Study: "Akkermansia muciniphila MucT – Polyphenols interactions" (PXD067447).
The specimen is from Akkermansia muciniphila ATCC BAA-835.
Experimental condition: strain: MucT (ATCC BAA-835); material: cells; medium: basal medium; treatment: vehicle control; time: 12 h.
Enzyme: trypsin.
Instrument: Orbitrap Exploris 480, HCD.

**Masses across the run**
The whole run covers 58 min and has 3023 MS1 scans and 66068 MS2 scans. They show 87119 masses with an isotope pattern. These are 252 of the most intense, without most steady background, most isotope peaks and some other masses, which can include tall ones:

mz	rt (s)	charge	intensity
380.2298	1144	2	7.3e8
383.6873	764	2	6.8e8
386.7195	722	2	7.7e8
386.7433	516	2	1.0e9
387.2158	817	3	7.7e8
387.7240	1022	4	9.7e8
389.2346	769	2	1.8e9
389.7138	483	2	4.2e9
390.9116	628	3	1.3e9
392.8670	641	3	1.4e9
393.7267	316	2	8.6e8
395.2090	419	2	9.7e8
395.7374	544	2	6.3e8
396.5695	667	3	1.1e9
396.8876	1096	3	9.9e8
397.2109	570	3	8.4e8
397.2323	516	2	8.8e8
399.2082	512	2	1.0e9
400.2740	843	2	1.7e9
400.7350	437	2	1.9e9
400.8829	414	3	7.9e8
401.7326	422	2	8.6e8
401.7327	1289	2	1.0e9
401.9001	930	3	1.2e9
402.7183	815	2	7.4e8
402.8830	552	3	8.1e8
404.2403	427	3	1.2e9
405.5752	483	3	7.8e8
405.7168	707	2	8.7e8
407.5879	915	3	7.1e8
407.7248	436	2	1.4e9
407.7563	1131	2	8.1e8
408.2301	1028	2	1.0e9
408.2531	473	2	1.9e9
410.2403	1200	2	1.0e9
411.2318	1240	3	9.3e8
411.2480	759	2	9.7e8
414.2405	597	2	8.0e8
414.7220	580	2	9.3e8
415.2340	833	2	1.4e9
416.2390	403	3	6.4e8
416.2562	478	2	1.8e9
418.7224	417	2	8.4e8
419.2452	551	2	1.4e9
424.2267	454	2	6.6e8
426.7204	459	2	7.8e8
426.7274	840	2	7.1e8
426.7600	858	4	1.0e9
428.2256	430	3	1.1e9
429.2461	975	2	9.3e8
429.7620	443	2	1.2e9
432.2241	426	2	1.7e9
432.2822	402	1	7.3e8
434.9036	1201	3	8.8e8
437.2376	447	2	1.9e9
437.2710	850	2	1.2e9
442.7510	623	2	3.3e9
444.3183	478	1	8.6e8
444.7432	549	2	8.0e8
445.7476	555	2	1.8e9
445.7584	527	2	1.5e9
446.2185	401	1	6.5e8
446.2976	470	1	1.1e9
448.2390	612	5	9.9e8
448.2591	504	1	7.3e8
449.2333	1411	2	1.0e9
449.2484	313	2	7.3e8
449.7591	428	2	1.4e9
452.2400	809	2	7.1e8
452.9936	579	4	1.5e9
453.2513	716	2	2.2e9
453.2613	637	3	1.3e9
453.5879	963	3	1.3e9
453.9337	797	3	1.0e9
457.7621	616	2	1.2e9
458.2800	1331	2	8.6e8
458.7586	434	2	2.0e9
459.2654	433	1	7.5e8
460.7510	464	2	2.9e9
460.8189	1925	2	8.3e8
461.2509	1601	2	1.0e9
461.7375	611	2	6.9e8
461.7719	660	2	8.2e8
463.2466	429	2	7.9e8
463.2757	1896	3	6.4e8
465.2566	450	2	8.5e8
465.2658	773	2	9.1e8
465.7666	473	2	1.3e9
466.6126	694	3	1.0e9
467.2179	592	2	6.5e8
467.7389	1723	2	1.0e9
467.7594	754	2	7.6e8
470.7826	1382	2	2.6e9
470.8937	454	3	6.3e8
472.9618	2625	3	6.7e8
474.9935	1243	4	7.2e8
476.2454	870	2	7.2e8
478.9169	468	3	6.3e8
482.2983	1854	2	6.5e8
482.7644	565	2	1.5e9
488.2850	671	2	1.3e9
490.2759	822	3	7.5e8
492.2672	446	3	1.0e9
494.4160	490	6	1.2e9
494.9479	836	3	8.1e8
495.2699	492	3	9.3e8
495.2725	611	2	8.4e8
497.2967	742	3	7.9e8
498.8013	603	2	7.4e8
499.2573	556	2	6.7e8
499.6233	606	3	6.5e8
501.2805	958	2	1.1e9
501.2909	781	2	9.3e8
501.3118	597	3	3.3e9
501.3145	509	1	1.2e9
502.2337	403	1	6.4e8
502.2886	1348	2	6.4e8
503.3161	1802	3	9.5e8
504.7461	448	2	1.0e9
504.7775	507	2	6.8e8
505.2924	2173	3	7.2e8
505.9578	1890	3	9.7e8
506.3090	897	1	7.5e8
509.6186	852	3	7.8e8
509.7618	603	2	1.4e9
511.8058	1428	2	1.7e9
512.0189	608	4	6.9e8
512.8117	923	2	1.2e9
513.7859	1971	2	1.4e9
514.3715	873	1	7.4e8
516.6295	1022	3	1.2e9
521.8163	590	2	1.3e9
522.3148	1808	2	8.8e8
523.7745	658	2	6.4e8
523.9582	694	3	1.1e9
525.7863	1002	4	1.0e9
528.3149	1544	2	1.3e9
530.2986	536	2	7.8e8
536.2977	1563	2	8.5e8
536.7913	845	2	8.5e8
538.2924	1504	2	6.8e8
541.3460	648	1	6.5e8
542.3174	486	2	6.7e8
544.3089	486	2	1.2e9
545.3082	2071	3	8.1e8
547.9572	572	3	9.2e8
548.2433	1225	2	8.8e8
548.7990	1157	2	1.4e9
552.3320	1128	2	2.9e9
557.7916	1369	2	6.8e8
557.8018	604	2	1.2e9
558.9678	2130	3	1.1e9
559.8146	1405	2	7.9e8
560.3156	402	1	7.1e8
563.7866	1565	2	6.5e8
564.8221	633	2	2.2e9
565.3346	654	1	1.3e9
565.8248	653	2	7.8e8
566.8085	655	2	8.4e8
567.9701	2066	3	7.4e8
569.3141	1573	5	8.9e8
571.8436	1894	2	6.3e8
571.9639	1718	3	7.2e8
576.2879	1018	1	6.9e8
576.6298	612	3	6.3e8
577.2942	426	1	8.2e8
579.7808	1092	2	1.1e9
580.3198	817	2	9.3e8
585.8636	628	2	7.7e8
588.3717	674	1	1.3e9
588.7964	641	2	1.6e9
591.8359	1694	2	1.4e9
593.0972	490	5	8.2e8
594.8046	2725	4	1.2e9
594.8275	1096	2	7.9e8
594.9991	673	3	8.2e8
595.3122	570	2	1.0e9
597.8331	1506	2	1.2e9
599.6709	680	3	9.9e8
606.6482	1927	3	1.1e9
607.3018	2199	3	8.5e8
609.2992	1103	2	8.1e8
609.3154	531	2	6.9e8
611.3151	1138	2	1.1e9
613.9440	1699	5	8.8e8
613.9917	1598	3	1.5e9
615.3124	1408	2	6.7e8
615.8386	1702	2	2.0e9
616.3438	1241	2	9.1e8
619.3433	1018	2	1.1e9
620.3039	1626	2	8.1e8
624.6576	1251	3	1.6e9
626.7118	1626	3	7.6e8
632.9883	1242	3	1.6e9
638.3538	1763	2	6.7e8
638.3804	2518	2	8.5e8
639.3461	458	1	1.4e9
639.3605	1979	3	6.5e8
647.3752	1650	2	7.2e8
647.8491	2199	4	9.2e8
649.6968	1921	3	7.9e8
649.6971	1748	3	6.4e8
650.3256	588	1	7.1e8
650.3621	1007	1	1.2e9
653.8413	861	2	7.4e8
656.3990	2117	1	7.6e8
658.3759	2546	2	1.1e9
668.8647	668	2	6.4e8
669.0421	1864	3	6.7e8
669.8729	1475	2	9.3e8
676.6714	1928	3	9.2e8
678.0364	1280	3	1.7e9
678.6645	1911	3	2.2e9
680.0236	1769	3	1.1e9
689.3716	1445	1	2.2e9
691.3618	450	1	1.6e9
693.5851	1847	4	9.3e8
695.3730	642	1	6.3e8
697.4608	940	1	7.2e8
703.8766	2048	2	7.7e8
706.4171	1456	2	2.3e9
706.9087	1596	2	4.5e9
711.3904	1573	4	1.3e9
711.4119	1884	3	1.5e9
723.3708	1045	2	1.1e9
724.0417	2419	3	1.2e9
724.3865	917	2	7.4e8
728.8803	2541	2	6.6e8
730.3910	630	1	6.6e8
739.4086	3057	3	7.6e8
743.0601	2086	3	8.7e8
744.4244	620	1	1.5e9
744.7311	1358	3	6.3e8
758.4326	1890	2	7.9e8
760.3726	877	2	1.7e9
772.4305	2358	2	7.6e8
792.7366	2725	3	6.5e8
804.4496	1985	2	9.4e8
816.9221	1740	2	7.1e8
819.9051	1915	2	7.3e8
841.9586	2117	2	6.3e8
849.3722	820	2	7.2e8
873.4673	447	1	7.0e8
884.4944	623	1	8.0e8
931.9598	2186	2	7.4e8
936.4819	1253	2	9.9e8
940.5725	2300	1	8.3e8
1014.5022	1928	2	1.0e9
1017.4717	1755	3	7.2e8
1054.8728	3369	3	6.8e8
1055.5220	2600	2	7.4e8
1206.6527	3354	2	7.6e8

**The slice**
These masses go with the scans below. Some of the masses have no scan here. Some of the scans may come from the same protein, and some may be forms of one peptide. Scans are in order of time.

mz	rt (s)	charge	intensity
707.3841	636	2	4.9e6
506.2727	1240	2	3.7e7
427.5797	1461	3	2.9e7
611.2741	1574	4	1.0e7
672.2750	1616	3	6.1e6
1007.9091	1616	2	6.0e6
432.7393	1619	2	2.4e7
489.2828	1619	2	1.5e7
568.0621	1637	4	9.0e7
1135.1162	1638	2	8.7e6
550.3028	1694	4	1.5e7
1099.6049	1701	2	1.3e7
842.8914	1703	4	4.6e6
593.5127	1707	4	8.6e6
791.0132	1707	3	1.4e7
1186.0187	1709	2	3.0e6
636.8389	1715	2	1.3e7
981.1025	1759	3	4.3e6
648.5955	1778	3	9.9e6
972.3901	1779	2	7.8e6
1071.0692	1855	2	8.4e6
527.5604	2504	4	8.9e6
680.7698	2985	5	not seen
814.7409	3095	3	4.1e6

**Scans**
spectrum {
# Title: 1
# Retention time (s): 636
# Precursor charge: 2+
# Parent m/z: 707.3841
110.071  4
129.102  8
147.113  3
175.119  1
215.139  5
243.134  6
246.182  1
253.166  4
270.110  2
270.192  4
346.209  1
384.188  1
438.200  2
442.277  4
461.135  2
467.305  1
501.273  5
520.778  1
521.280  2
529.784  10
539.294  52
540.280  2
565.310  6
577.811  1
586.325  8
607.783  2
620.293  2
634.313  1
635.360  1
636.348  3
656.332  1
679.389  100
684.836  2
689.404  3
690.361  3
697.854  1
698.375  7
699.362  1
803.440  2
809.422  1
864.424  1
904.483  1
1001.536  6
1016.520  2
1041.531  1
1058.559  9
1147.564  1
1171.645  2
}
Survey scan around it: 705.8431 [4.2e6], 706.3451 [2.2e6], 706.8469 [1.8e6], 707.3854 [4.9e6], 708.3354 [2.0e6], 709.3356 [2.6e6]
Putative peptide: ELLGPTNSQKAQK 0.90
From: nucleoside-diphosphate kinase (Amuc_1580, B2ULL3)
Ions assigned: y1-H2O+ at 129.102, y1+ at 147.113, a2+ at 215.139, b2+ at 243.134, y3+ at 346.209, y9++ at 501.273, y10-H2O++ at 520.778, y10++ at 529.784, y11-NH3++ at 577.811, y11++ at 586.325, int. PTNSQK at 656.332, y7+ at 803.440, y8+ at 904.483, y9+ at 1001.536, y10-NH3+ at 1041.531, y10+ at 1058.559, y11+ at 1171.645

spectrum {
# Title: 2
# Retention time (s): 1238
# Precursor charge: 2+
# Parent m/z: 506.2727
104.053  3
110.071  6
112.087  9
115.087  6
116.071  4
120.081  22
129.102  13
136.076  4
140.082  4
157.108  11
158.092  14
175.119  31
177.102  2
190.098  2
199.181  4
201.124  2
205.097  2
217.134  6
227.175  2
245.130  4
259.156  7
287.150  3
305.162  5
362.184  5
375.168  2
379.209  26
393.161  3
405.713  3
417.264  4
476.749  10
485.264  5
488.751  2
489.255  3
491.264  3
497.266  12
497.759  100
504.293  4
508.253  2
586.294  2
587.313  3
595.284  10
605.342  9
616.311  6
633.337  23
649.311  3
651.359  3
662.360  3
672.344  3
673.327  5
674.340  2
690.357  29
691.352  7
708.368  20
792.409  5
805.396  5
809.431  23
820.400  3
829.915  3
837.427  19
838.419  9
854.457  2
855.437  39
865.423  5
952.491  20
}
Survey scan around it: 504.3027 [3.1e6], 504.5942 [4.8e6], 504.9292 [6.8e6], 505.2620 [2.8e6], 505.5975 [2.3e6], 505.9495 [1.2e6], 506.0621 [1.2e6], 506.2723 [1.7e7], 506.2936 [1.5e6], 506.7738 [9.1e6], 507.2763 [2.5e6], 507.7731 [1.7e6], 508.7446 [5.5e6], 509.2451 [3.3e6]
Putative peptide: RFLSEGFR 0.99
From: nucleoside-diphosphate kinase (Amuc_1580, B2ULL3)
Ions assigned: imm R-NH3 at 112.087, imm F at 120.081, y1-H2O+ at 157.108, y1-NH3+ at 158.092, y1+ at 175.119, int. GF-CO at 177.102, int. LS at 201.124, int. GF at 205.097, b2-NH3+ at 287.150, y2-NH3+ at 305.162, y3-NH3+ at 362.184, y3+ at 379.209, b3+ at 417.264, prec-H2O++ at 497.266, prec-NH3++ at 497.759, b4+ at 504.293, y4+ at 508.253, y5+ at 595.284, a5+ at 605.342, b5-NH3+ at 616.311, b5+ at 633.337, a6+ at 662.360, b6-H2O+ at 672.344, b6-NH3+ at 673.327, b6+ at 690.357, y6+ at 708.368, a7+ at 809.431, b7-NH3+ at 820.400, b7+ at 837.427, y7+ at 855.437

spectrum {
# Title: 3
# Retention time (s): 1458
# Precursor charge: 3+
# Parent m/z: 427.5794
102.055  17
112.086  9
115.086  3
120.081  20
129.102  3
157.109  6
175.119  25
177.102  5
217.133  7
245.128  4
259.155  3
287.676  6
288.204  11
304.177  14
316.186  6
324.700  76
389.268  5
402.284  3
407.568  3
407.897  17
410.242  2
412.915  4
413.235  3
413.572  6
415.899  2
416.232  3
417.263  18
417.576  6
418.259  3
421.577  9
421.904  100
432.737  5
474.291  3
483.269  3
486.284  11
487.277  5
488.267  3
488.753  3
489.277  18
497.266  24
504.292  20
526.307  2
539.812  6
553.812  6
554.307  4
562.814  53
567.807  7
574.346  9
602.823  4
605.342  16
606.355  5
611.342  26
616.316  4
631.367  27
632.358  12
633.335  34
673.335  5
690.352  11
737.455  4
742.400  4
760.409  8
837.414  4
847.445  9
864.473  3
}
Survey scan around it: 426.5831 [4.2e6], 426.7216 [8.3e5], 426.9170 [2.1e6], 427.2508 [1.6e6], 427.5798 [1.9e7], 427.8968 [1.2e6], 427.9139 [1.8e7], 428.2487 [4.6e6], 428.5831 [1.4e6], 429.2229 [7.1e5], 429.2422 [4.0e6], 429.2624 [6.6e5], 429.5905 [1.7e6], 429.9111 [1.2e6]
Compared with scan 2, the neutral mass is about 269.19 Da heavier. Shared peaks include scan 2's b3+, b4+, b5+, b6+, b7+ and y1+. Moved by the same mass: scan 2's y5+ to 864.473 (y7+ here).
Putative peptide: RFLSEGFRLR 0.99
From: nucleoside-diphosphate kinase (Amuc_1580, B2ULL3)
Ions assigned: imm E at 102.055, imm R-NH3 at 112.086, imm F at 120.081, y1-H2O+ at 157.109, y1+ at 175.119, y4-NH3++ at 287.676, y2+ at 288.204, b2+ at 304.177, y5-NH3++ at 316.186, y5++ at 324.700, a3+ at 389.268, b3+ at 417.263, prec-H2O+++ at 421.577, prec-NH3+++ at 421.904, y7++ at 432.737, b4-H2O+ at 486.284, b8-H2O++ at 488.267, b8-NH3++ at 488.753, y8++ at 489.277, b8++ at 497.266, b4+ at 504.292, b9++ at 553.812, y9-NH3++ at 554.307, y9++ at 562.814, y4-NH3+ at 574.346, a5+ at 605.342, b5-NH3+ at 616.316, y5-NH3+ at 631.367, b5+ at 633.335, b6-NH3+ at 673.335, b6+ at 690.352, y6-NH3+ at 760.409, b7+ at 837.414, y7-NH3+ at 847.445, y7+ at 864.473

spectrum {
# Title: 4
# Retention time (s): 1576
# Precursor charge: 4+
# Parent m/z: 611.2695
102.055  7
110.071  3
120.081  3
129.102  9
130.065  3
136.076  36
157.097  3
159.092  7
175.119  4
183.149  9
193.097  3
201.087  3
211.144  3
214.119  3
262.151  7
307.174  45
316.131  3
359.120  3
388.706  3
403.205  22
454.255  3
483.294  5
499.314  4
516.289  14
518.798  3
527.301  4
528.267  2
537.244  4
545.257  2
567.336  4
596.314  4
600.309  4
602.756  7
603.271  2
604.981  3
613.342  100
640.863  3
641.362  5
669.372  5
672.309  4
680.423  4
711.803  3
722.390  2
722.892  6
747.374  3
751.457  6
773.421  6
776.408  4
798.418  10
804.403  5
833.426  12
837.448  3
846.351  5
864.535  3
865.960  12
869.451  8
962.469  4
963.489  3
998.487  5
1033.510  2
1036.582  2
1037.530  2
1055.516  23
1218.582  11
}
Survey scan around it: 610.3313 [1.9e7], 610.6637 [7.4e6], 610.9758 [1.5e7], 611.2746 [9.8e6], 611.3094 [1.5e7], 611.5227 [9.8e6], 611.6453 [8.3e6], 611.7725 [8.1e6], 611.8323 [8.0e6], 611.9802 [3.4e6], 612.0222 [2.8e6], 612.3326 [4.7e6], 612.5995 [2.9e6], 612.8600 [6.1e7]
Putative peptide: GTIRGDFGTDSMMNIC(pam)HASDSR 0.40; or something else 0.60
From: nucleoside-diphosphate kinase (Amuc_1580, B2ULL3), if the peptide is right
Ions assigned: imm H at 110.071, imm F at 120.081, y1+ at 175.119, y2+ at 262.151, y9++ at 537.244, b11-H2O++ at 545.257, b6+ at 600.309, y10++ at 602.756, y6+ at 672.309, y12++ at 711.803, b7+ at 747.374, a8+ at 776.408, b8+ at 804.403, y7+ at 846.351

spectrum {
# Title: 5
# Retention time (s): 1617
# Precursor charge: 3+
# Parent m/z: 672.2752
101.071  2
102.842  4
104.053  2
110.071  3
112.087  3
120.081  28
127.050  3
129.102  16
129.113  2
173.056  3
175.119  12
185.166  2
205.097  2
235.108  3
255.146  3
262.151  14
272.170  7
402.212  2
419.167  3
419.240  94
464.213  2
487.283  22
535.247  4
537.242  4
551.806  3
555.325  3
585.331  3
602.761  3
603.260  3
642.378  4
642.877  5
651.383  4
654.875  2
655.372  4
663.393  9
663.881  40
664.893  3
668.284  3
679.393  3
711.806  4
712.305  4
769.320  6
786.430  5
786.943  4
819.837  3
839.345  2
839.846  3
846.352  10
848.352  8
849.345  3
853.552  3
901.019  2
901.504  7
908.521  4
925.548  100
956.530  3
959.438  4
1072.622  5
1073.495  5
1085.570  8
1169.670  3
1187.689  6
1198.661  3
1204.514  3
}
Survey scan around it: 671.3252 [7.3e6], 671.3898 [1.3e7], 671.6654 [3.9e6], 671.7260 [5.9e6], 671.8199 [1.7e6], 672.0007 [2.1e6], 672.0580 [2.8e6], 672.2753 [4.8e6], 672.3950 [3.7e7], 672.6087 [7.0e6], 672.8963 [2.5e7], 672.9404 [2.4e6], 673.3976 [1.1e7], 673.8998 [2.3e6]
Putative peptide: GDFGTDSMMNIC(pam)HASDSR 0.75; or something else 0.25
From: nucleoside-diphosphate kinase (Amuc_1580, B2ULL3), if the peptide is right
Ions assigned: imm M at 104.053, imm H at 110.071, imm R-NH3 at 112.087, imm F at 120.081, imm R at 129.113, b2+ at 173.056, y1+ at 175.119, y2+ at 262.151, y4+ at 464.213, y5+ at 535.247, y9++ at 537.242, y10++ at 602.761, y10++ iso1 at 603.260, y11++ at 668.284, y12++ at 711.806, y12++ iso1 at 712.305, y13++ at 769.320, b15++ at 819.837, y15-H2O++ at 839.345, y15-NH3++ at 839.846, y7+ at 846.352, y15++ at 848.352, y8+ at 959.438, y9+ at 1073.495, y10+ at 1204.514

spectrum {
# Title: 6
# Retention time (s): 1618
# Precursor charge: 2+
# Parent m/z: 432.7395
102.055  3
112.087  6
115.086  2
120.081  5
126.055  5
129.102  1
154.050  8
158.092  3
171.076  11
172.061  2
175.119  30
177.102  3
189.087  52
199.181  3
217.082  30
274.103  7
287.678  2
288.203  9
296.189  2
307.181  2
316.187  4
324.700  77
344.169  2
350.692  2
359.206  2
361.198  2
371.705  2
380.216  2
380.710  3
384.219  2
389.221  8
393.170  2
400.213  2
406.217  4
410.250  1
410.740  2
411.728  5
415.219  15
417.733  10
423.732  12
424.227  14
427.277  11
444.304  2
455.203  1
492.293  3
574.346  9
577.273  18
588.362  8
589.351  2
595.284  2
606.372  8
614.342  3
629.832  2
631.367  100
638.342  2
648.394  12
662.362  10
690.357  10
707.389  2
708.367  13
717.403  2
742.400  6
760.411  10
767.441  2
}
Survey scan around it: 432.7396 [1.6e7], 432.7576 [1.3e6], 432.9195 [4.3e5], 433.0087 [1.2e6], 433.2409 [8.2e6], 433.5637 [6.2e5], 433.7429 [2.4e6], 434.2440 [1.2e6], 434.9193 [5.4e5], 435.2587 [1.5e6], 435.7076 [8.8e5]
Relative to scan 3, the neutral mass is about 416.25 Da lighter. Recurring here: scan 3's y1+, y2+ and y5++. Moved by the same mass: that scan's b5+ to 217.082 (b2+ here), b6+ to 274.103 (b3+ here).
Putative peptide: SEGFRLR 0.99
From: nucleoside-diphosphate kinase (Amuc_1580, B2ULL3)
Ions assigned: imm E at 102.055, imm R-NH3 at 112.087, imm F at 120.081, y1-NH3+ at 158.092, y1+ at 175.119, a2+ at 189.087, b2+ at 217.082, b3+ at 274.103, y4-NH3++ at 287.678, y2+ at 288.203, y4++ at 296.189, y5-NH3++ at 316.187, y5++ at 324.700, int. GFR at 361.198, y6-H2O++ at 380.216, y6-NH3++ at 380.710, y6++ at 389.221, prec-H2O++ at 423.732, prec-NH3++ at 424.227, y3-NH3+ at 427.277, y3+ at 444.304, y4-NH3+ at 574.346, b5+ at 577.273, y5-NH3+ at 631.367, y5+ at 648.394, a6+ at 662.362, b6+ at 690.357, y6-NH3+ at 760.411

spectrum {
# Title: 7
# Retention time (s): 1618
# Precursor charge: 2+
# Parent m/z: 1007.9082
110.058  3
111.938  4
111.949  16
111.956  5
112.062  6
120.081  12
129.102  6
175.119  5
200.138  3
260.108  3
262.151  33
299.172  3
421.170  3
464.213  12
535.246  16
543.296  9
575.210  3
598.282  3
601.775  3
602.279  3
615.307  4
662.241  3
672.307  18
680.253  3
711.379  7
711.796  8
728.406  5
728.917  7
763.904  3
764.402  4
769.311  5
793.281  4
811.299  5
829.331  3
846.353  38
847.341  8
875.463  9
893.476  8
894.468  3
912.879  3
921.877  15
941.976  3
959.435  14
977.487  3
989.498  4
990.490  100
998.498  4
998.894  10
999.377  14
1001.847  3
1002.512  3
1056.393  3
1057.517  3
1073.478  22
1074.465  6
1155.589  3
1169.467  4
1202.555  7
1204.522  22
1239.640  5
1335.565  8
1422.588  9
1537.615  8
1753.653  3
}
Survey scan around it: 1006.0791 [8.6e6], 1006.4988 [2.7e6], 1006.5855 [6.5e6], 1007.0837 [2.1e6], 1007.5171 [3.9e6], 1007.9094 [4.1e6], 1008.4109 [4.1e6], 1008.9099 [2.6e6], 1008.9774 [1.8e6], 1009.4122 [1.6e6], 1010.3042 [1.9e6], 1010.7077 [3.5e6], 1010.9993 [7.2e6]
Putative peptide: GDFGTDSMMNIC(pam)HASDSR 0.90
From: nucleoside-diphosphate kinase (Amuc_1580, B2ULL3)
Ions assigned: imm F at 120.081, y1+ at 175.119, y2+ at 262.151, int. DFGT at 421.170, y4+ at 464.213, y5+ at 535.246, b6-H2O+ at 575.210, b7-H2O+ at 662.241, y6+ at 672.307, b7+ at 680.253, y12++ at 711.796, y13++ at 769.311, b8-H2O+ at 793.281, b8+ at 811.299, y7-NH3+ at 829.331, y7+ at 846.353, y16-H2O++ at 912.879, y16++ at 921.877, y8+ at 959.435, prec-H2O++ at 998.894, prec-NH3++ at 999.377, b10+ at 1056.393, y9+ at 1073.478, b11+ at 1169.467, y10+ at 1204.522, y11+ at 1335.565, y12+ at 1422.588, y13+ at 1537.615, b16+ at 1753.653

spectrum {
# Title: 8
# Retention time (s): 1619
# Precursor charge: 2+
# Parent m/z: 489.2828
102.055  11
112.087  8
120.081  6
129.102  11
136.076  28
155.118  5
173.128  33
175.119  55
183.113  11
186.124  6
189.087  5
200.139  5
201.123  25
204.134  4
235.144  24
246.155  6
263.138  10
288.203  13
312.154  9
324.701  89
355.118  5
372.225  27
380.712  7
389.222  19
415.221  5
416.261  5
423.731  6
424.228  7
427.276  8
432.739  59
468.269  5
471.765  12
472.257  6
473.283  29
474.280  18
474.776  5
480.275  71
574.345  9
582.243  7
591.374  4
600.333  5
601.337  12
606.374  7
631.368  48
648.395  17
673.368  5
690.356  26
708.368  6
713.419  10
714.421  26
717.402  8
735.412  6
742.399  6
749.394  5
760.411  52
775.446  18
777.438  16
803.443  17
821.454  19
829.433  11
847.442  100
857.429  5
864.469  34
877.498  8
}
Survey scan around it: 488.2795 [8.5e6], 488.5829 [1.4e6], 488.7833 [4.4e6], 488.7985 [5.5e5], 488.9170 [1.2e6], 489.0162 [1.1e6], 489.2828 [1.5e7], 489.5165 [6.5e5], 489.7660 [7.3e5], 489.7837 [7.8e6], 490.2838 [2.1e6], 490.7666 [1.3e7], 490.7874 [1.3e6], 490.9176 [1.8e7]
Compared with scan 6, this peptide measures about 113.09 Da heavier. Shared peaks include scan 6's y1+, y2+, y5+, y5++ and y6++. Shifted by that mass: that scan's b5+ to 690.356 (b6+ here), b6+ to 803.443 (b7+ here).
Putative peptide: LSEGFRLR 0.99
From: nucleoside-diphosphate kinase (Amuc_1580, B2ULL3)
Ions assigned: imm E at 102.055, imm R-NH3 at 112.087, imm F at 120.081, a2+ at 173.128, y1+ at 175.119, b2-H2O+ at 183.113, b2+ at 201.123, y2+ at 288.203, b3-H2O+ at 312.154, y5++ at 324.701, y6-NH3++ at 380.712, y6++ at 389.222, y7-H2O++ at 423.731, y7-NH3++ at 424.228, y3-NH3+ at 427.276, y7++ at 432.739, int. GFRL at 474.280, prec-H2O++ at 480.275, y4-NH3+ at 574.345, y4+ at 591.374, y5-NH3+ at 631.368, y5+ at 648.395, b6+ at 690.356, y6-NH3+ at 760.411, a7+ at 775.446, y6+ at 777.438, b7+ at 803.443, y7-NH3+ at 847.442, y7+ at 864.469

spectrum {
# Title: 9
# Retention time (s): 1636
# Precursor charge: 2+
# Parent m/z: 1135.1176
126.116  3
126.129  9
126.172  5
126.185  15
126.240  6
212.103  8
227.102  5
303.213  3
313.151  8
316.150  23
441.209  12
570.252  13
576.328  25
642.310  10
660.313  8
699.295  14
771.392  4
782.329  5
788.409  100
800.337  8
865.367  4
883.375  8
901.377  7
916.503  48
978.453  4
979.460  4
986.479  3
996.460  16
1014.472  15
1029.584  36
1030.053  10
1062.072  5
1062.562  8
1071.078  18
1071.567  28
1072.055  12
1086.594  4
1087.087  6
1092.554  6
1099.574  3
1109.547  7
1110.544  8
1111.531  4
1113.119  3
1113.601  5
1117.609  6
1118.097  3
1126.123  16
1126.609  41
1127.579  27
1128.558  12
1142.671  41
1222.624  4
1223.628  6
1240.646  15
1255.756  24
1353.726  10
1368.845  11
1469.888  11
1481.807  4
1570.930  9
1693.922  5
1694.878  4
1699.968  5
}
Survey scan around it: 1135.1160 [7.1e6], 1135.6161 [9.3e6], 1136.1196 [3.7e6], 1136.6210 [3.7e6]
Putative peptide: PNTQEETTLILLKPDC(pam)VRK 0.75; or something else 0.25
From: nucleoside-diphosphate kinase (Amuc_1580, B2ULL3), if the peptide is right
Ions assigned: b2+ at 212.103, y2+ at 303.213, b3+ at 313.151, b4+ at 441.209, b5+ at 570.252, y4+ at 576.328, b6+ at 699.295, y6-NH3+ at 771.392, b7-H2O+ at 782.329, y6+ at 788.409, b7+ at 800.337, b8-H2O+ at 883.375, y7+ at 916.503, a9+ at 986.479, b9-H2O+ at 996.460, b9+ at 1014.472, y8+ at 1029.584, b18++ at 1062.072, y18++ at 1086.594, y18++ iso1 at 1087.087, b10-H2O+ at 1109.547, b10-NH3+ at 1110.544, prec-H2O++ at 1126.123, prec-NH3++ at 1126.609, y9+ at 1142.671, b11-H2O+ at 1222.624, b11-NH3+ at 1223.628, b11+ at 1240.646, y10+ at 1255.756, b12+ at 1353.726, y11+ at 1368.845, y12+ at 1469.888, b13+ at 1481.807, y13+ at 1570.930, b15+ at 1693.922, y14+ at 1699.968

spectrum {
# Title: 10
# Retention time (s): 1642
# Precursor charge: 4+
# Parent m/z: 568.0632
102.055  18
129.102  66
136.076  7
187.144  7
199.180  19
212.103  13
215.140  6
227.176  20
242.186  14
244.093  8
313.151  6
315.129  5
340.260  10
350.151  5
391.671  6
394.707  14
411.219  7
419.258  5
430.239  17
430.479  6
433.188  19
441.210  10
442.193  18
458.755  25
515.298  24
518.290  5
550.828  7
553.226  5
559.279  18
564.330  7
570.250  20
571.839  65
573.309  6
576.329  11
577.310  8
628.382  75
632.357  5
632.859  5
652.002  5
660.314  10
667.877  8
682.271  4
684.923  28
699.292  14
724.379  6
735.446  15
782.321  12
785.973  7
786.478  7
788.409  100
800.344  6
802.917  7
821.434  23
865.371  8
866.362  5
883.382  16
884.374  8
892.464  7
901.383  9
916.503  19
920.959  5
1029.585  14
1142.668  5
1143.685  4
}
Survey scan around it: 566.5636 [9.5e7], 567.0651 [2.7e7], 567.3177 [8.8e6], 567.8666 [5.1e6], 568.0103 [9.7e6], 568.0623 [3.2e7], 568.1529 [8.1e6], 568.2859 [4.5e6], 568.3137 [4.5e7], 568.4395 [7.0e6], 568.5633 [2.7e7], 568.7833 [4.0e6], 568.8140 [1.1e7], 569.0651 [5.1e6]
Putative peptide: PNTQEETTLILLKPDC(pam)VRK 0.70; or something else 0.30
From: nucleoside-diphosphate kinase (Amuc_1580, B2ULL3), if the peptide is right
Ions assigned: imm E at 102.055, y1-H2O+ at 129.102, int. TL-CO at 187.144, int. LI-CO at 199.180, b2+ at 212.103, int. TL at 215.140, int. LI at 227.176, int. LK at 242.186, b3+ at 313.151, int. LIL at 340.260, y6++ at 394.707, y10+++ at 419.258, b4+ at 441.210, y7++ at 458.755, y8++ at 515.298, b5-NH3+ at 553.226, b5+ at 570.250, y9++ at 571.839, y4+ at 576.329, y10++ at 628.382, b6-NH3+ at 682.271, y11++ at 684.923, b6+ at 699.292, y12++ at 735.446, y13++ at 785.973, y13++ iso1 at 786.478, y6+ at 788.409, b7+ at 800.344, b8-H2O+ at 883.382, b8+ at 901.383, y7+ at 916.503, y8+ at 1029.585, y9+ at 1142.668

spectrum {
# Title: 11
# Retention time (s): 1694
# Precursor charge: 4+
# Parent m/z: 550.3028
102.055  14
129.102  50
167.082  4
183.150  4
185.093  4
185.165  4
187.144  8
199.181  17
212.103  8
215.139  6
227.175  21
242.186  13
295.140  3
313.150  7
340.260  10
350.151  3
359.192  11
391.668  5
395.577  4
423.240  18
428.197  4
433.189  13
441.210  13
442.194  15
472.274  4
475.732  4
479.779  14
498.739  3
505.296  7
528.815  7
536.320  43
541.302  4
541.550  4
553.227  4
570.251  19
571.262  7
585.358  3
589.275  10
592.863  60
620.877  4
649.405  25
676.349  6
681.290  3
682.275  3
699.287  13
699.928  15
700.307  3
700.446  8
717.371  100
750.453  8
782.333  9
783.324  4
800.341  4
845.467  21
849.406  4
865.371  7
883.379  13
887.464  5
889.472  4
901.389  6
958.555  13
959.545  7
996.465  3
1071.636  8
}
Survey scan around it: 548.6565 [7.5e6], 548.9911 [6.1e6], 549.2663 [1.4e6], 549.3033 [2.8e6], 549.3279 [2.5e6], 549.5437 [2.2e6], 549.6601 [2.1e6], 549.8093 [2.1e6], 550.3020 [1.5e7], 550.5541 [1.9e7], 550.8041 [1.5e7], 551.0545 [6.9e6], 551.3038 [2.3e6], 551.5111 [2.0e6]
Putative peptide: PNTQEETTLILLKPDCVRK 0.99
From: nucleoside-diphosphate kinase (Amuc_1580, B2ULL3)
Ions assigned: imm E at 102.055, y1-H2O+ at 129.102, int. TL-CO at 187.144, int. LI-CO at 199.181, b2+ at 212.103, int. TL at 215.139, int. LI at 227.175, int. LK at 242.186, b3-H2O+ at 295.140, b3+ at 313.150, int. LIL at 340.260, y6++ at 359.192, y10+++ at 395.577, y7++ at 423.240, b4+ at 441.210, y8++ at 479.779, y4+ at 505.296, y9++ at 536.320, b5-NH3+ at 553.227, b5+ at 570.251, int. PDCVR at 571.262, y10++ at 592.863, y11++ at 649.405, b6-H2O+ at 681.290, b6-NH3+ at 682.275, y12++ at 699.928, y6+ at 717.371, y13++ at 750.453, b7-H2O+ at 782.333, b7-NH3+ at 783.324, b7+ at 800.341, y7+ at 845.467, b8-H2O+ at 883.379, b8+ at 901.389, y8+ at 958.555, b9-H2O+ at 996.465, y9+ at 1071.636

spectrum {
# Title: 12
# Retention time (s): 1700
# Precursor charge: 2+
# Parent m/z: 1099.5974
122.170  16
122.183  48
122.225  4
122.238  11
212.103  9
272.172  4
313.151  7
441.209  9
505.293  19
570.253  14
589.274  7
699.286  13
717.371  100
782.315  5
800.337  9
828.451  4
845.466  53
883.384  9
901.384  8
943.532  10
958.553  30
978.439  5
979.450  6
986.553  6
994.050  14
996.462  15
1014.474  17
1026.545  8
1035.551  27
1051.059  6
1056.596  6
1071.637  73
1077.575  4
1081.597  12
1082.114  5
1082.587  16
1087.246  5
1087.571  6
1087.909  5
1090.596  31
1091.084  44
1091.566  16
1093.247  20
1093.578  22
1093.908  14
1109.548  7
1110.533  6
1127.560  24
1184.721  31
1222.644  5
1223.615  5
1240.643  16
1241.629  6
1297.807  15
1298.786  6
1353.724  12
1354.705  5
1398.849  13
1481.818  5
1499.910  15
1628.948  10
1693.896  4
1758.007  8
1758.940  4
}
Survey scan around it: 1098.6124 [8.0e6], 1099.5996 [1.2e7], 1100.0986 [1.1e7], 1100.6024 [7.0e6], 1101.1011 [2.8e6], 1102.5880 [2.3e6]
Same neutral mass as scan 11, at another charge and at about the same time. Recurring here: that scan's b5+, b7+, b8+, y4+, y6+, y7+, y8+ and y9+.
Putative peptide: PNTQEETTLILLKPDCVRK 0.99
From: nucleoside-diphosphate kinase (Amuc_1580, B2ULL3)
Ions assigned: b2+ at 212.103, b3+ at 313.151, b4+ at 441.209, y4+ at 505.293, b5+ at 570.253, b6+ at 699.286, y6+ at 717.371, b7+ at 800.337, y7-NH3+ at 828.451, y7+ at 845.466, b8-H2O+ at 883.384, b8+ at 901.384, y16++ at 943.532, y8+ at 958.553, y17++ at 994.050, b9-H2O+ at 996.462, b9+ at 1014.474, b18++ at 1026.545, y18++ at 1051.059, y9+ at 1071.637, prec-H2O++ at 1090.596, prec-NH3++ at 1091.084, b10-H2O+ at 1109.548, b10-NH3+ at 1110.533, b10+ at 1127.560, y10+ at 1184.721, b11-H2O+ at 1222.644, b11-NH3+ at 1223.615, b11+ at 1240.643, y11+ at 1297.807, b12+ at 1353.724, y12+ at 1398.849, b13+ at 1481.818, y13+ at 1499.910, y14+ at 1628.948, b15+ at 1693.896

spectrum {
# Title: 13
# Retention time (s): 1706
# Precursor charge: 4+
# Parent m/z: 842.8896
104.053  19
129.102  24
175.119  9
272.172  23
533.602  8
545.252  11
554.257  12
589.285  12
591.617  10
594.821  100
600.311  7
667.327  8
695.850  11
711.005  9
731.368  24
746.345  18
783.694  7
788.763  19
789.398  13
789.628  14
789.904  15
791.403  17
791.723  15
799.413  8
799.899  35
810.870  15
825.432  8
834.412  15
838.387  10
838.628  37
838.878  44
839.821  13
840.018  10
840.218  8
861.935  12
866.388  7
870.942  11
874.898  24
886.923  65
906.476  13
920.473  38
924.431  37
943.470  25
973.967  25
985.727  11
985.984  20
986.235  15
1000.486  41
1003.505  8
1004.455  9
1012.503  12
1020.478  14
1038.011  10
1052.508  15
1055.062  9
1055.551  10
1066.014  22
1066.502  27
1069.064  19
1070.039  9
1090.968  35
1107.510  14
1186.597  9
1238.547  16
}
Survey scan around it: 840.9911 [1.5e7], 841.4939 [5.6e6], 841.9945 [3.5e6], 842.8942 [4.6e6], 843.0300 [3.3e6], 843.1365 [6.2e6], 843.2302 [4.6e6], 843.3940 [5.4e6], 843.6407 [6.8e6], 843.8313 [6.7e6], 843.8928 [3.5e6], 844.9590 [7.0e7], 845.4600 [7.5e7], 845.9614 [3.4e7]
Putative peptide: GTIRGDFGTDSMMNIC(pam)HASDSRESAAVELAR 0.40; or something else 0.60
From: nucleoside-diphosphate kinase (Amuc_1580, B2ULL3), if the peptide is right
Ions assigned: imm M at 104.053, y1+ at 175.119, y15+++ at 533.602, b11-H2O++ at 545.252, b11++ at 554.257, y16+++ at 591.617, y11++ at 594.821, b6+ at 600.311, y18+++ at 667.327, y13++ at 695.850, y19+++ at 711.005, y14++ at 731.368, y21+++ at 783.694, y15++ at 799.899, prec-H2O++++ at 838.387, prec-NH3++++ at 838.628, prec-NH3++++ iso1 at 838.878, y16++ at 886.923, y17++ at 943.470, y18++ at 1000.486, b10+ at 1020.478, y19++ at 1066.014, b20++ at 1090.968, b11+ at 1107.510, b12+ at 1238.547

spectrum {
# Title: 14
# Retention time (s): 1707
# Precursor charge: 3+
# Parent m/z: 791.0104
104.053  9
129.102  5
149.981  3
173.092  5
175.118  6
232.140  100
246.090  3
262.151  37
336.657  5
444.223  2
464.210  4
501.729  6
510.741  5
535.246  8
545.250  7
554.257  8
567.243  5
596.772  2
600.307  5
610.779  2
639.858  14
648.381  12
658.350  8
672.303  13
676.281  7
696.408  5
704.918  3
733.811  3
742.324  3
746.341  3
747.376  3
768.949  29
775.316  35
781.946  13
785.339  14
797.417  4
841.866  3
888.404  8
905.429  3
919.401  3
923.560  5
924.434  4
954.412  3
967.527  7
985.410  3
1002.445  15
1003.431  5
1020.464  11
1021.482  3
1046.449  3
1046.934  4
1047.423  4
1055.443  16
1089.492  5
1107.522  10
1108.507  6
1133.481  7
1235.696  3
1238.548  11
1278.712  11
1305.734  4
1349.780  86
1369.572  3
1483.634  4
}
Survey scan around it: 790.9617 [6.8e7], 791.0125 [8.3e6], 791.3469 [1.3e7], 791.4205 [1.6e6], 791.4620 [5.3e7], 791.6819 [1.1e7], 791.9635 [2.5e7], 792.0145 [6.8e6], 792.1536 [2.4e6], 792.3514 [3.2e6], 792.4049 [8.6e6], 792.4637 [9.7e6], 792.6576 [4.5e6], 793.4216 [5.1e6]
Compared with scan 7, this peptide measures about 356.21 Da heavier. Shared peaks include that scan's y1+, y2+, y4+, y5+ and y6+.
Putative peptide: GTIRGDFGTDSMMNICHASDSR 0.99
From: nucleoside-diphosphate kinase (Amuc_1580, B2ULL3)
Ions assigned: imm M at 104.053, y1+ at 175.118, int. MN at 246.090, y2+ at 262.151, y6++ at 336.657, b9-H2O++ at 444.223, y4+ at 464.210, y9++ at 501.729, b10++ at 510.741, y5+ at 535.246, b11-H2O++ at 545.250, b11++ at 554.257, y10++ at 567.243, b6+ at 600.307, b12-H2O++ at 610.779, y6+ at 672.303, y12++ at 676.281, b14-NH3++ at 733.811, b14++ at 742.324, b7+ at 747.376, y7+ at 775.316, prec-NH3+++ at 785.339, y8+ at 888.404, b18++ at 954.412, y9-NH3+ at 985.410, y9+ at 1002.445, b10+ at 1020.464, b20-H2O++ at 1046.449, b20-NH3++ at 1046.934, b20++ at 1055.443, b11-H2O+ at 1089.492, b11+ at 1107.522, y10+ at 1133.481, b12+ at 1238.548, b13+ at 1369.572, b14+ at 1483.634

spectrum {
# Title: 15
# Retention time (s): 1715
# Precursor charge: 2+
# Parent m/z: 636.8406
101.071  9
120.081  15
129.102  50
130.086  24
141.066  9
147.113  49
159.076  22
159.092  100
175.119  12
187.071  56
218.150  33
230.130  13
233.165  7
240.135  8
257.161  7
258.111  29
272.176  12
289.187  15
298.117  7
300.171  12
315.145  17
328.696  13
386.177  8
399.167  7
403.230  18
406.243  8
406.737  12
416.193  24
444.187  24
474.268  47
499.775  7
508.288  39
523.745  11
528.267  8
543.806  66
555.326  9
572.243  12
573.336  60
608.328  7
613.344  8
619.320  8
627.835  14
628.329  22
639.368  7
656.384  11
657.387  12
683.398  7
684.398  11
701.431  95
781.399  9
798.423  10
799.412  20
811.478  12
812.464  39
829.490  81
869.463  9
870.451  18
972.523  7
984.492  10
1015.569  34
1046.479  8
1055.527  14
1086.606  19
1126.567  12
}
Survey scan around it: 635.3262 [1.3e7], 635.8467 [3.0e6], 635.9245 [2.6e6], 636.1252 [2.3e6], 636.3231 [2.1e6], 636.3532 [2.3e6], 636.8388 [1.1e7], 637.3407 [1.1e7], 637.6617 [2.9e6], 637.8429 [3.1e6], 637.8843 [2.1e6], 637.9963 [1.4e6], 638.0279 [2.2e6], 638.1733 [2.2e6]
Putative peptide: unidentified

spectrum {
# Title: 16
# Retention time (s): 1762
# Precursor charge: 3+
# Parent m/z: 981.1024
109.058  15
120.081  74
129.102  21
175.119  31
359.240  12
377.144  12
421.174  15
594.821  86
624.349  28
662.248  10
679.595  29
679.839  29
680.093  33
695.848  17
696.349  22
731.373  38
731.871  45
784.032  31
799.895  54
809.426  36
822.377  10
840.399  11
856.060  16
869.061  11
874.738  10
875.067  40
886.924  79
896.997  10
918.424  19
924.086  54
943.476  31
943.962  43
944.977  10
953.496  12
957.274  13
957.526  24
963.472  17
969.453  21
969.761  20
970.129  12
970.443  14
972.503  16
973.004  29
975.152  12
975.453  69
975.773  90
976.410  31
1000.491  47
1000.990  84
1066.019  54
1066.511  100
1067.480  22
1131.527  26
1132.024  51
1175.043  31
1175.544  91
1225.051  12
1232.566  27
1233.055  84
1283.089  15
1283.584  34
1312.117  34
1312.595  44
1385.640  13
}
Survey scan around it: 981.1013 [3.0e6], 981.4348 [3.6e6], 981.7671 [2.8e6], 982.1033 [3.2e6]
Compared with scan 7, the neutral mass is about 926.48 Da heavier. Shared peaks include that scan's y1+. Moved by the same mass, divided by the ion's charge: that scan's y12++ to 1175.043 (y21++ here), y13++ to 1232.566 (y22++ here).
Putative peptide: GDFGTDSMMNIC(pam)HASDSRESAAVELAR 0.90
From: nucleoside-diphosphate kinase (Amuc_1580, B2ULL3)
Ions assigned: imm F at 120.081, y1+ at 175.119, y3+ at 359.240, b4+ at 377.144, int. DFGT at 421.174, y11++ at 594.821, b7-H2O+ at 662.248, y13++ at 695.848, y13++ iso1 at 696.349, y14++ at 731.373, y14++ iso1 at 731.871, y15++ at 799.895, y16++ at 886.924, y17++ at 943.476, y18++ at 1000.491, y18++ iso1 at 1000.990, y19++ at 1066.019, y20++ at 1131.527, y20++ iso1 at 1132.024, y21++ at 1175.043, y22++ at 1232.566, y23++ at 1283.089, y23++ iso1 at 1283.584

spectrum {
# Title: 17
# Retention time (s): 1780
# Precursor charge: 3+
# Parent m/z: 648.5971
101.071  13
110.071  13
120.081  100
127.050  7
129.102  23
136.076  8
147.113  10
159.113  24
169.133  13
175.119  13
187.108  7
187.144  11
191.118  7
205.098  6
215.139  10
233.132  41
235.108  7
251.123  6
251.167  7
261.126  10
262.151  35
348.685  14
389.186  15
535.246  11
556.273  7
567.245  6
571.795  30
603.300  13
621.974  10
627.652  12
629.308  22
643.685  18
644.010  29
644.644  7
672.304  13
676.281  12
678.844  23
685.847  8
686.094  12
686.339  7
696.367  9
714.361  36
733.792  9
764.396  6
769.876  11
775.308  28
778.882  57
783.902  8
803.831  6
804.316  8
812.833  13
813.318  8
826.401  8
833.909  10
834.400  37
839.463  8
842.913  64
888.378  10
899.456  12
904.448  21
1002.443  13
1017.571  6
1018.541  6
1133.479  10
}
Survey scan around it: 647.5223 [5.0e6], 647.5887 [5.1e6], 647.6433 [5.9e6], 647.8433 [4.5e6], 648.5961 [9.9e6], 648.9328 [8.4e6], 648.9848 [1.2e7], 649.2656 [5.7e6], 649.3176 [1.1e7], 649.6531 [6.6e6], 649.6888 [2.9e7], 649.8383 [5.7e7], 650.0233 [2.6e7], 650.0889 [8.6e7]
Relative to scan 7, the neutral mass is about 71.03 Da lighter. Shared peaks include that scan's y1+, y2+, y5+ and y6+. Moved by the same mass, divided by the ion's charge: that scan's y7+ to 775.308, y9+ to 1002.443, y10+ to 1133.479, y12++ to 676.281, y13++ to 733.792.
Putative peptide: GDFGTDSMMNICHASDSR 0.99
From: nucleoside-diphosphate kinase (Amuc_1580, B2ULL3)
Ions assigned: imm H at 110.071, imm F at 120.081, y1+ at 175.119, y2+ at 262.151, y5+ at 535.246, y10++ at 567.245, y6+ at 672.304, y12++ at 676.281, y13++ at 733.792, y7+ at 775.308, y15-H2O++ at 803.831, y15-NH3++ at 804.316, y15++ at 812.833, y9+ at 1002.443, y10+ at 1133.479

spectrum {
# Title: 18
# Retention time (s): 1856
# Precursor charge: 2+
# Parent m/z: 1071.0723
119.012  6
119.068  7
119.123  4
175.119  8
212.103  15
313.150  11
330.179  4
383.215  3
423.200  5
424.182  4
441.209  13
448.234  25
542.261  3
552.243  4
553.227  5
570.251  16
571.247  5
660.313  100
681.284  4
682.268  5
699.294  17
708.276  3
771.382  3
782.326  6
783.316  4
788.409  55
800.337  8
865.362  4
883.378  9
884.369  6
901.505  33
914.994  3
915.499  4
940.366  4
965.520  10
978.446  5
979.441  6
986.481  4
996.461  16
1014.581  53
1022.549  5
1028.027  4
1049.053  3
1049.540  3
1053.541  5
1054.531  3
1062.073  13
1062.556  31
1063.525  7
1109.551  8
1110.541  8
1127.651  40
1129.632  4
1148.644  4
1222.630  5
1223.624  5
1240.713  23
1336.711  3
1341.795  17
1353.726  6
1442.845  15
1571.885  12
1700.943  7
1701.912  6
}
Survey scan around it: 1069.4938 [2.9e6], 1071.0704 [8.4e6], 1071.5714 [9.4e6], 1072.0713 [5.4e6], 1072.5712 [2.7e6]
Against scan 12, the neutral mass is about 57.05 Da lighter. Shared peaks include that scan's b2+, b3+, b4+, b5+, b6+, b7+ and b12+. Shifted by that mass: that scan's y4+ to 448.234 (y3+ here), y6+ to 660.313 (y5+ here), y7+ to 788.409 (y6+ here), y9+ to 1014.581 (y8+ here), y10+ to 1127.651 (y9+ here).
Putative peptide: PNTQEETTLILLKPDC(pam)VR 0.75; or something else 0.25
From: nucleoside-diphosphate kinase (Amuc_1580, B2ULL3), if the peptide is right
Ions assigned: y1+ at 175.119, b2+ at 212.103, b3+ at 313.150, b4-H2O+ at 423.200, b4-NH3+ at 424.182, b4+ at 441.209, y3+ at 448.234, a5+ at 542.261, b5-H2O+ at 552.243, b5-NH3+ at 553.227, b5+ at 570.251, y5+ at 660.313, b6-H2O+ at 681.284, b6-NH3+ at 682.268, b6+ at 699.294, y6-NH3+ at 771.382, b7-H2O+ at 782.326, b7-NH3+ at 783.316, y6+ at 788.409, b7+ at 800.337, b8-H2O+ at 883.378, b8-NH3+ at 884.369, y15++ at 914.994, y15++ iso1 at 915.499, y16++ at 965.520, b9-H2O+ at 996.461, y8+ at 1014.581, y17++ at 1022.549, prec-H2O++ at 1062.073, prec-NH3++ at 1062.556, b10-H2O+ at 1109.551, b10-NH3+ at 1110.541, y9+ at 1127.651, b11-H2O+ at 1222.630, b11-NH3+ at 1223.624, b12-NH3+ at 1336.711, y11+ at 1341.795, b12+ at 1353.726, y12+ at 1442.845, y13+ at 1571.885, y14+ at 1700.943

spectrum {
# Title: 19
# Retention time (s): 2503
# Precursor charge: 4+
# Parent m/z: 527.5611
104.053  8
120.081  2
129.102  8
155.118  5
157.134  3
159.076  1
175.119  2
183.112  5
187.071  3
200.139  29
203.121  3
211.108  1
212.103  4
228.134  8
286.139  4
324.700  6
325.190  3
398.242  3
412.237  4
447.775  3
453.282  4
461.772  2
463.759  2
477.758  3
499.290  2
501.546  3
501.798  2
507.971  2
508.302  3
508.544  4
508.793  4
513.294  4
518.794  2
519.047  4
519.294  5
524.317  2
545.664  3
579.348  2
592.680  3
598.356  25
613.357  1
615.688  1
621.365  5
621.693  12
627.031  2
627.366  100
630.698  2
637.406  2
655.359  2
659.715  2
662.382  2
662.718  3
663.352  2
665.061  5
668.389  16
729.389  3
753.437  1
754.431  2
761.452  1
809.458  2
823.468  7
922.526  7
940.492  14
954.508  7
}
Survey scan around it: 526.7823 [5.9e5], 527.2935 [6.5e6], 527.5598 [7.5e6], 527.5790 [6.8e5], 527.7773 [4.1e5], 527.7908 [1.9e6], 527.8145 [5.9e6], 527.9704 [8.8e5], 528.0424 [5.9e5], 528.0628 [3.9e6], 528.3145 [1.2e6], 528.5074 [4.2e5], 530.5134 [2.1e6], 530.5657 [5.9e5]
Putative peptide: NLSGTILKRFLSEGFRLR 0.85; or something else 0.15
From: nucleoside-diphosphate kinase (Amuc_1580, B2ULL3)
Ions assigned: imm F at 120.081, int. GT at 159.076, y1+ at 175.119, int. EG at 187.071, a2+ at 200.139, b2-NH3+ at 211.108, b2+ at 228.134, y5++ at 324.700, y12+++ at 507.971, y12+++ iso1 at 508.302, y13+++ at 545.664, y14+++ at 579.348, y15+++ at 598.356, y16+++ at 627.366, y17+++ at 665.061, y12++ at 761.452

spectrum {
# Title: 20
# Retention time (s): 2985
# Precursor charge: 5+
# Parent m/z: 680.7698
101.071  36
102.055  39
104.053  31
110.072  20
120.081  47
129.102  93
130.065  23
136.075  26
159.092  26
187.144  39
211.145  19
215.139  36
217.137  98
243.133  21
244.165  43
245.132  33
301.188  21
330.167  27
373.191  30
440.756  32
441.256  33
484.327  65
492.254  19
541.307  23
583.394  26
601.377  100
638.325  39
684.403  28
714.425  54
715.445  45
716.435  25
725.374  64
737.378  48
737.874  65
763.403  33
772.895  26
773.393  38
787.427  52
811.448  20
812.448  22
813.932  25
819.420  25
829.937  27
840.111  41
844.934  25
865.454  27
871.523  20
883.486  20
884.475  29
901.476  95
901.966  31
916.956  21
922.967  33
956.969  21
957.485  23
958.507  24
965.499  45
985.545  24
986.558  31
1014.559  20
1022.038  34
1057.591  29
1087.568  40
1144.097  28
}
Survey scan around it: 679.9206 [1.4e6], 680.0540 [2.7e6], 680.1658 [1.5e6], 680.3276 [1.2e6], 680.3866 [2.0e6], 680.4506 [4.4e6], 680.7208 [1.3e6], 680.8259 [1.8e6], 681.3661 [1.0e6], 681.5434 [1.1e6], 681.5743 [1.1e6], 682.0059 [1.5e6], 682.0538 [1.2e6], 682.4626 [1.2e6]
Putative peptide: MIQLDEPVLREHYAHILDLVINGEPLFPK 0.90
From: nucleoside-diphosphate kinase (Amuc_1580, B2ULL3)
Ions assigned: imm Q at 101.071, imm E at 102.055, imm M at 104.053, imm H at 110.072, imm F at 120.081, y1-H2O+ at 129.102, imm Y at 136.075, a2+ at 217.137, y2+ at 244.165, b2+ at 245.132, y5++ at 301.188, b3+ at 373.191, y5+ at 601.377, b18+++ at 725.374, y7+ at 787.427, y8+ at 901.476, b15++ at 916.956, y9+ at 1014.559, b18++ at 1087.568, b19++ at 1144.097

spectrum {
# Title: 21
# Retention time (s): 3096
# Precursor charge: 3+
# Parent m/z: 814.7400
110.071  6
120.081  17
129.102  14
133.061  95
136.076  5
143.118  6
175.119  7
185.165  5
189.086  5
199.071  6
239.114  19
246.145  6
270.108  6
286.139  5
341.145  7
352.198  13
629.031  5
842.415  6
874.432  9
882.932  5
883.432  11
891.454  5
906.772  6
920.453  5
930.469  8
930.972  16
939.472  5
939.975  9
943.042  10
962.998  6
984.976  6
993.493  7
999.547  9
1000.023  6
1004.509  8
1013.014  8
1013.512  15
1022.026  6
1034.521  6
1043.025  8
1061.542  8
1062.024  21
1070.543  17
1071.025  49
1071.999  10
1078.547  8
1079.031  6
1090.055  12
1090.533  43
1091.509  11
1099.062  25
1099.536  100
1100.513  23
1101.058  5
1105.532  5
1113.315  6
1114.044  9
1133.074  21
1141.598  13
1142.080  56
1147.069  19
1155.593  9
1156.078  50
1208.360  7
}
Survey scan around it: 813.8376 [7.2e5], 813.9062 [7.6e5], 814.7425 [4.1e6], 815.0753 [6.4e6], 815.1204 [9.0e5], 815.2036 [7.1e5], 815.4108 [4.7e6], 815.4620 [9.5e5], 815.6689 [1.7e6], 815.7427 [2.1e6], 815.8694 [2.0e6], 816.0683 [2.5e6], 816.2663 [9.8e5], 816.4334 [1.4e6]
Putative peptide: ESAAVELARFFREEELFDGLN 0.90
From: nucleoside-diphosphate kinase (Amuc_1580, B2ULL3)
Ions assigned: imm F at 120.081, y1+ at 133.061, a2+ at 189.086, b2-H2O+ at 199.071, y2+ at 246.145, b3-H2O+ at 270.108, y3-NH3+ at 286.139, b4-H2O+ at 341.145, b15++ at 882.932, b16-H2O++ at 930.469, b16-H2O++ iso1 at 930.972, b16++ at 939.472, b16++ iso1 at 939.975, b17++ at 1013.014, b17++ iso1 at 1013.512, b20-NH3++ at 1147.069

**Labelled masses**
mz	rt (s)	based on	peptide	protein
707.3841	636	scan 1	ELLGPTNSQKAQK	nucleoside-diphosphate kinase (B2ULL3)
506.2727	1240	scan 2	RFLSEGFR	nucleoside-diphosphate kinase (B2ULL3)
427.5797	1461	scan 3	RFLSEGFRLR	nucleoside-diphosphate kinase (B2ULL3)
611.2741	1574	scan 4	GTIRGDFGTDSMMNIC(pam)HASDSR (only a guess)	nucleoside-diphosphate kinase (B2ULL3), if the peptide is right
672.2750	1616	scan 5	GDFGTDSMMNIC(pam)HASDSR (uncertain)	nucleoside-diphosphate kinase (B2ULL3), if the peptide is right
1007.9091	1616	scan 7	GDFGTDSMMNIC(pam)HASDSR	nucleoside-diphosphate kinase (B2ULL3)
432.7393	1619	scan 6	SEGFRLR	nucleoside-diphosphate kinase (B2ULL3)
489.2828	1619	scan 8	LSEGFRLR	nucleoside-diphosphate kinase (B2ULL3)
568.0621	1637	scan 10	PNTQEETTLILLKPDC(pam)VRK (uncertain)	nucleoside-diphosphate kinase (B2ULL3), if the peptide is right
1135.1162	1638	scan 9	PNTQEETTLILLKPDC(pam)VRK (uncertain)	nucleoside-diphosphate kinase (B2ULL3), if the peptide is right
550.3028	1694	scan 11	PNTQEETTLILLKPDCVRK	nucleoside-diphosphate kinase (B2ULL3)
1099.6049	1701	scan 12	PNTQEETTLILLKPDCVRK	nucleoside-diphosphate kinase (B2ULL3)
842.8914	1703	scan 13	GTIRGDFGTDSMMNIC(pam)HASDSRESAAVELAR (only a guess)	nucleoside-diphosphate kinase (B2ULL3), if the peptide is right
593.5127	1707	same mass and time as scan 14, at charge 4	GTIRGDFGTDSMMNICHASDSR	nucleoside-diphosphate kinase (B2ULL3)
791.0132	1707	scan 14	GTIRGDFGTDSMMNICHASDSR	nucleoside-diphosphate kinase (B2ULL3)
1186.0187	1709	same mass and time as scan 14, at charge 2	GTIRGDFGTDSMMNICHASDSR	nucleoside-diphosphate kinase (B2ULL3)
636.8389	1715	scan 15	unknown	-
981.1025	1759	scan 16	GDFGTDSMMNIC(pam)HASDSRESAAVELAR	nucleoside-diphosphate kinase (B2ULL3)
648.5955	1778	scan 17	GDFGTDSMMNICHASDSR	nucleoside-diphosphate kinase (B2ULL3)
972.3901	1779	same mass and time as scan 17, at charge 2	GDFGTDSMMNICHASDSR	nucleoside-diphosphate kinase (B2ULL3)
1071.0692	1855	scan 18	PNTQEETTLILLKPDC(pam)VR (uncertain)	nucleoside-diphosphate kinase (B2ULL3), if the peptide is right
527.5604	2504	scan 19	NLSGTILKRFLSEGFRLR	nucleoside-diphosphate kinase (B2ULL3)
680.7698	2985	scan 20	MIQLDEPVLREHYAHILDLVINGEPLFPK	nucleoside-diphosphate kinase (B2ULL3)
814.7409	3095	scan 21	ESAAVELARFFREEELFDGLN	nucleoside-diphosphate kinase (B2ULL3)

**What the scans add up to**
- Scans 1, 2, 3, 6, 7, 8, 11, 12, 14, 16, 17, 19, 20 and 21: 12 peptides of nucleoside-diphosphate kinase (Amuc_1580, B2ULL3). These scans cover residues 2-38, 42-70 and 96-151 of its 151 residues. Scans 4, 5, 9, 10, 13 and 18 may belong here too.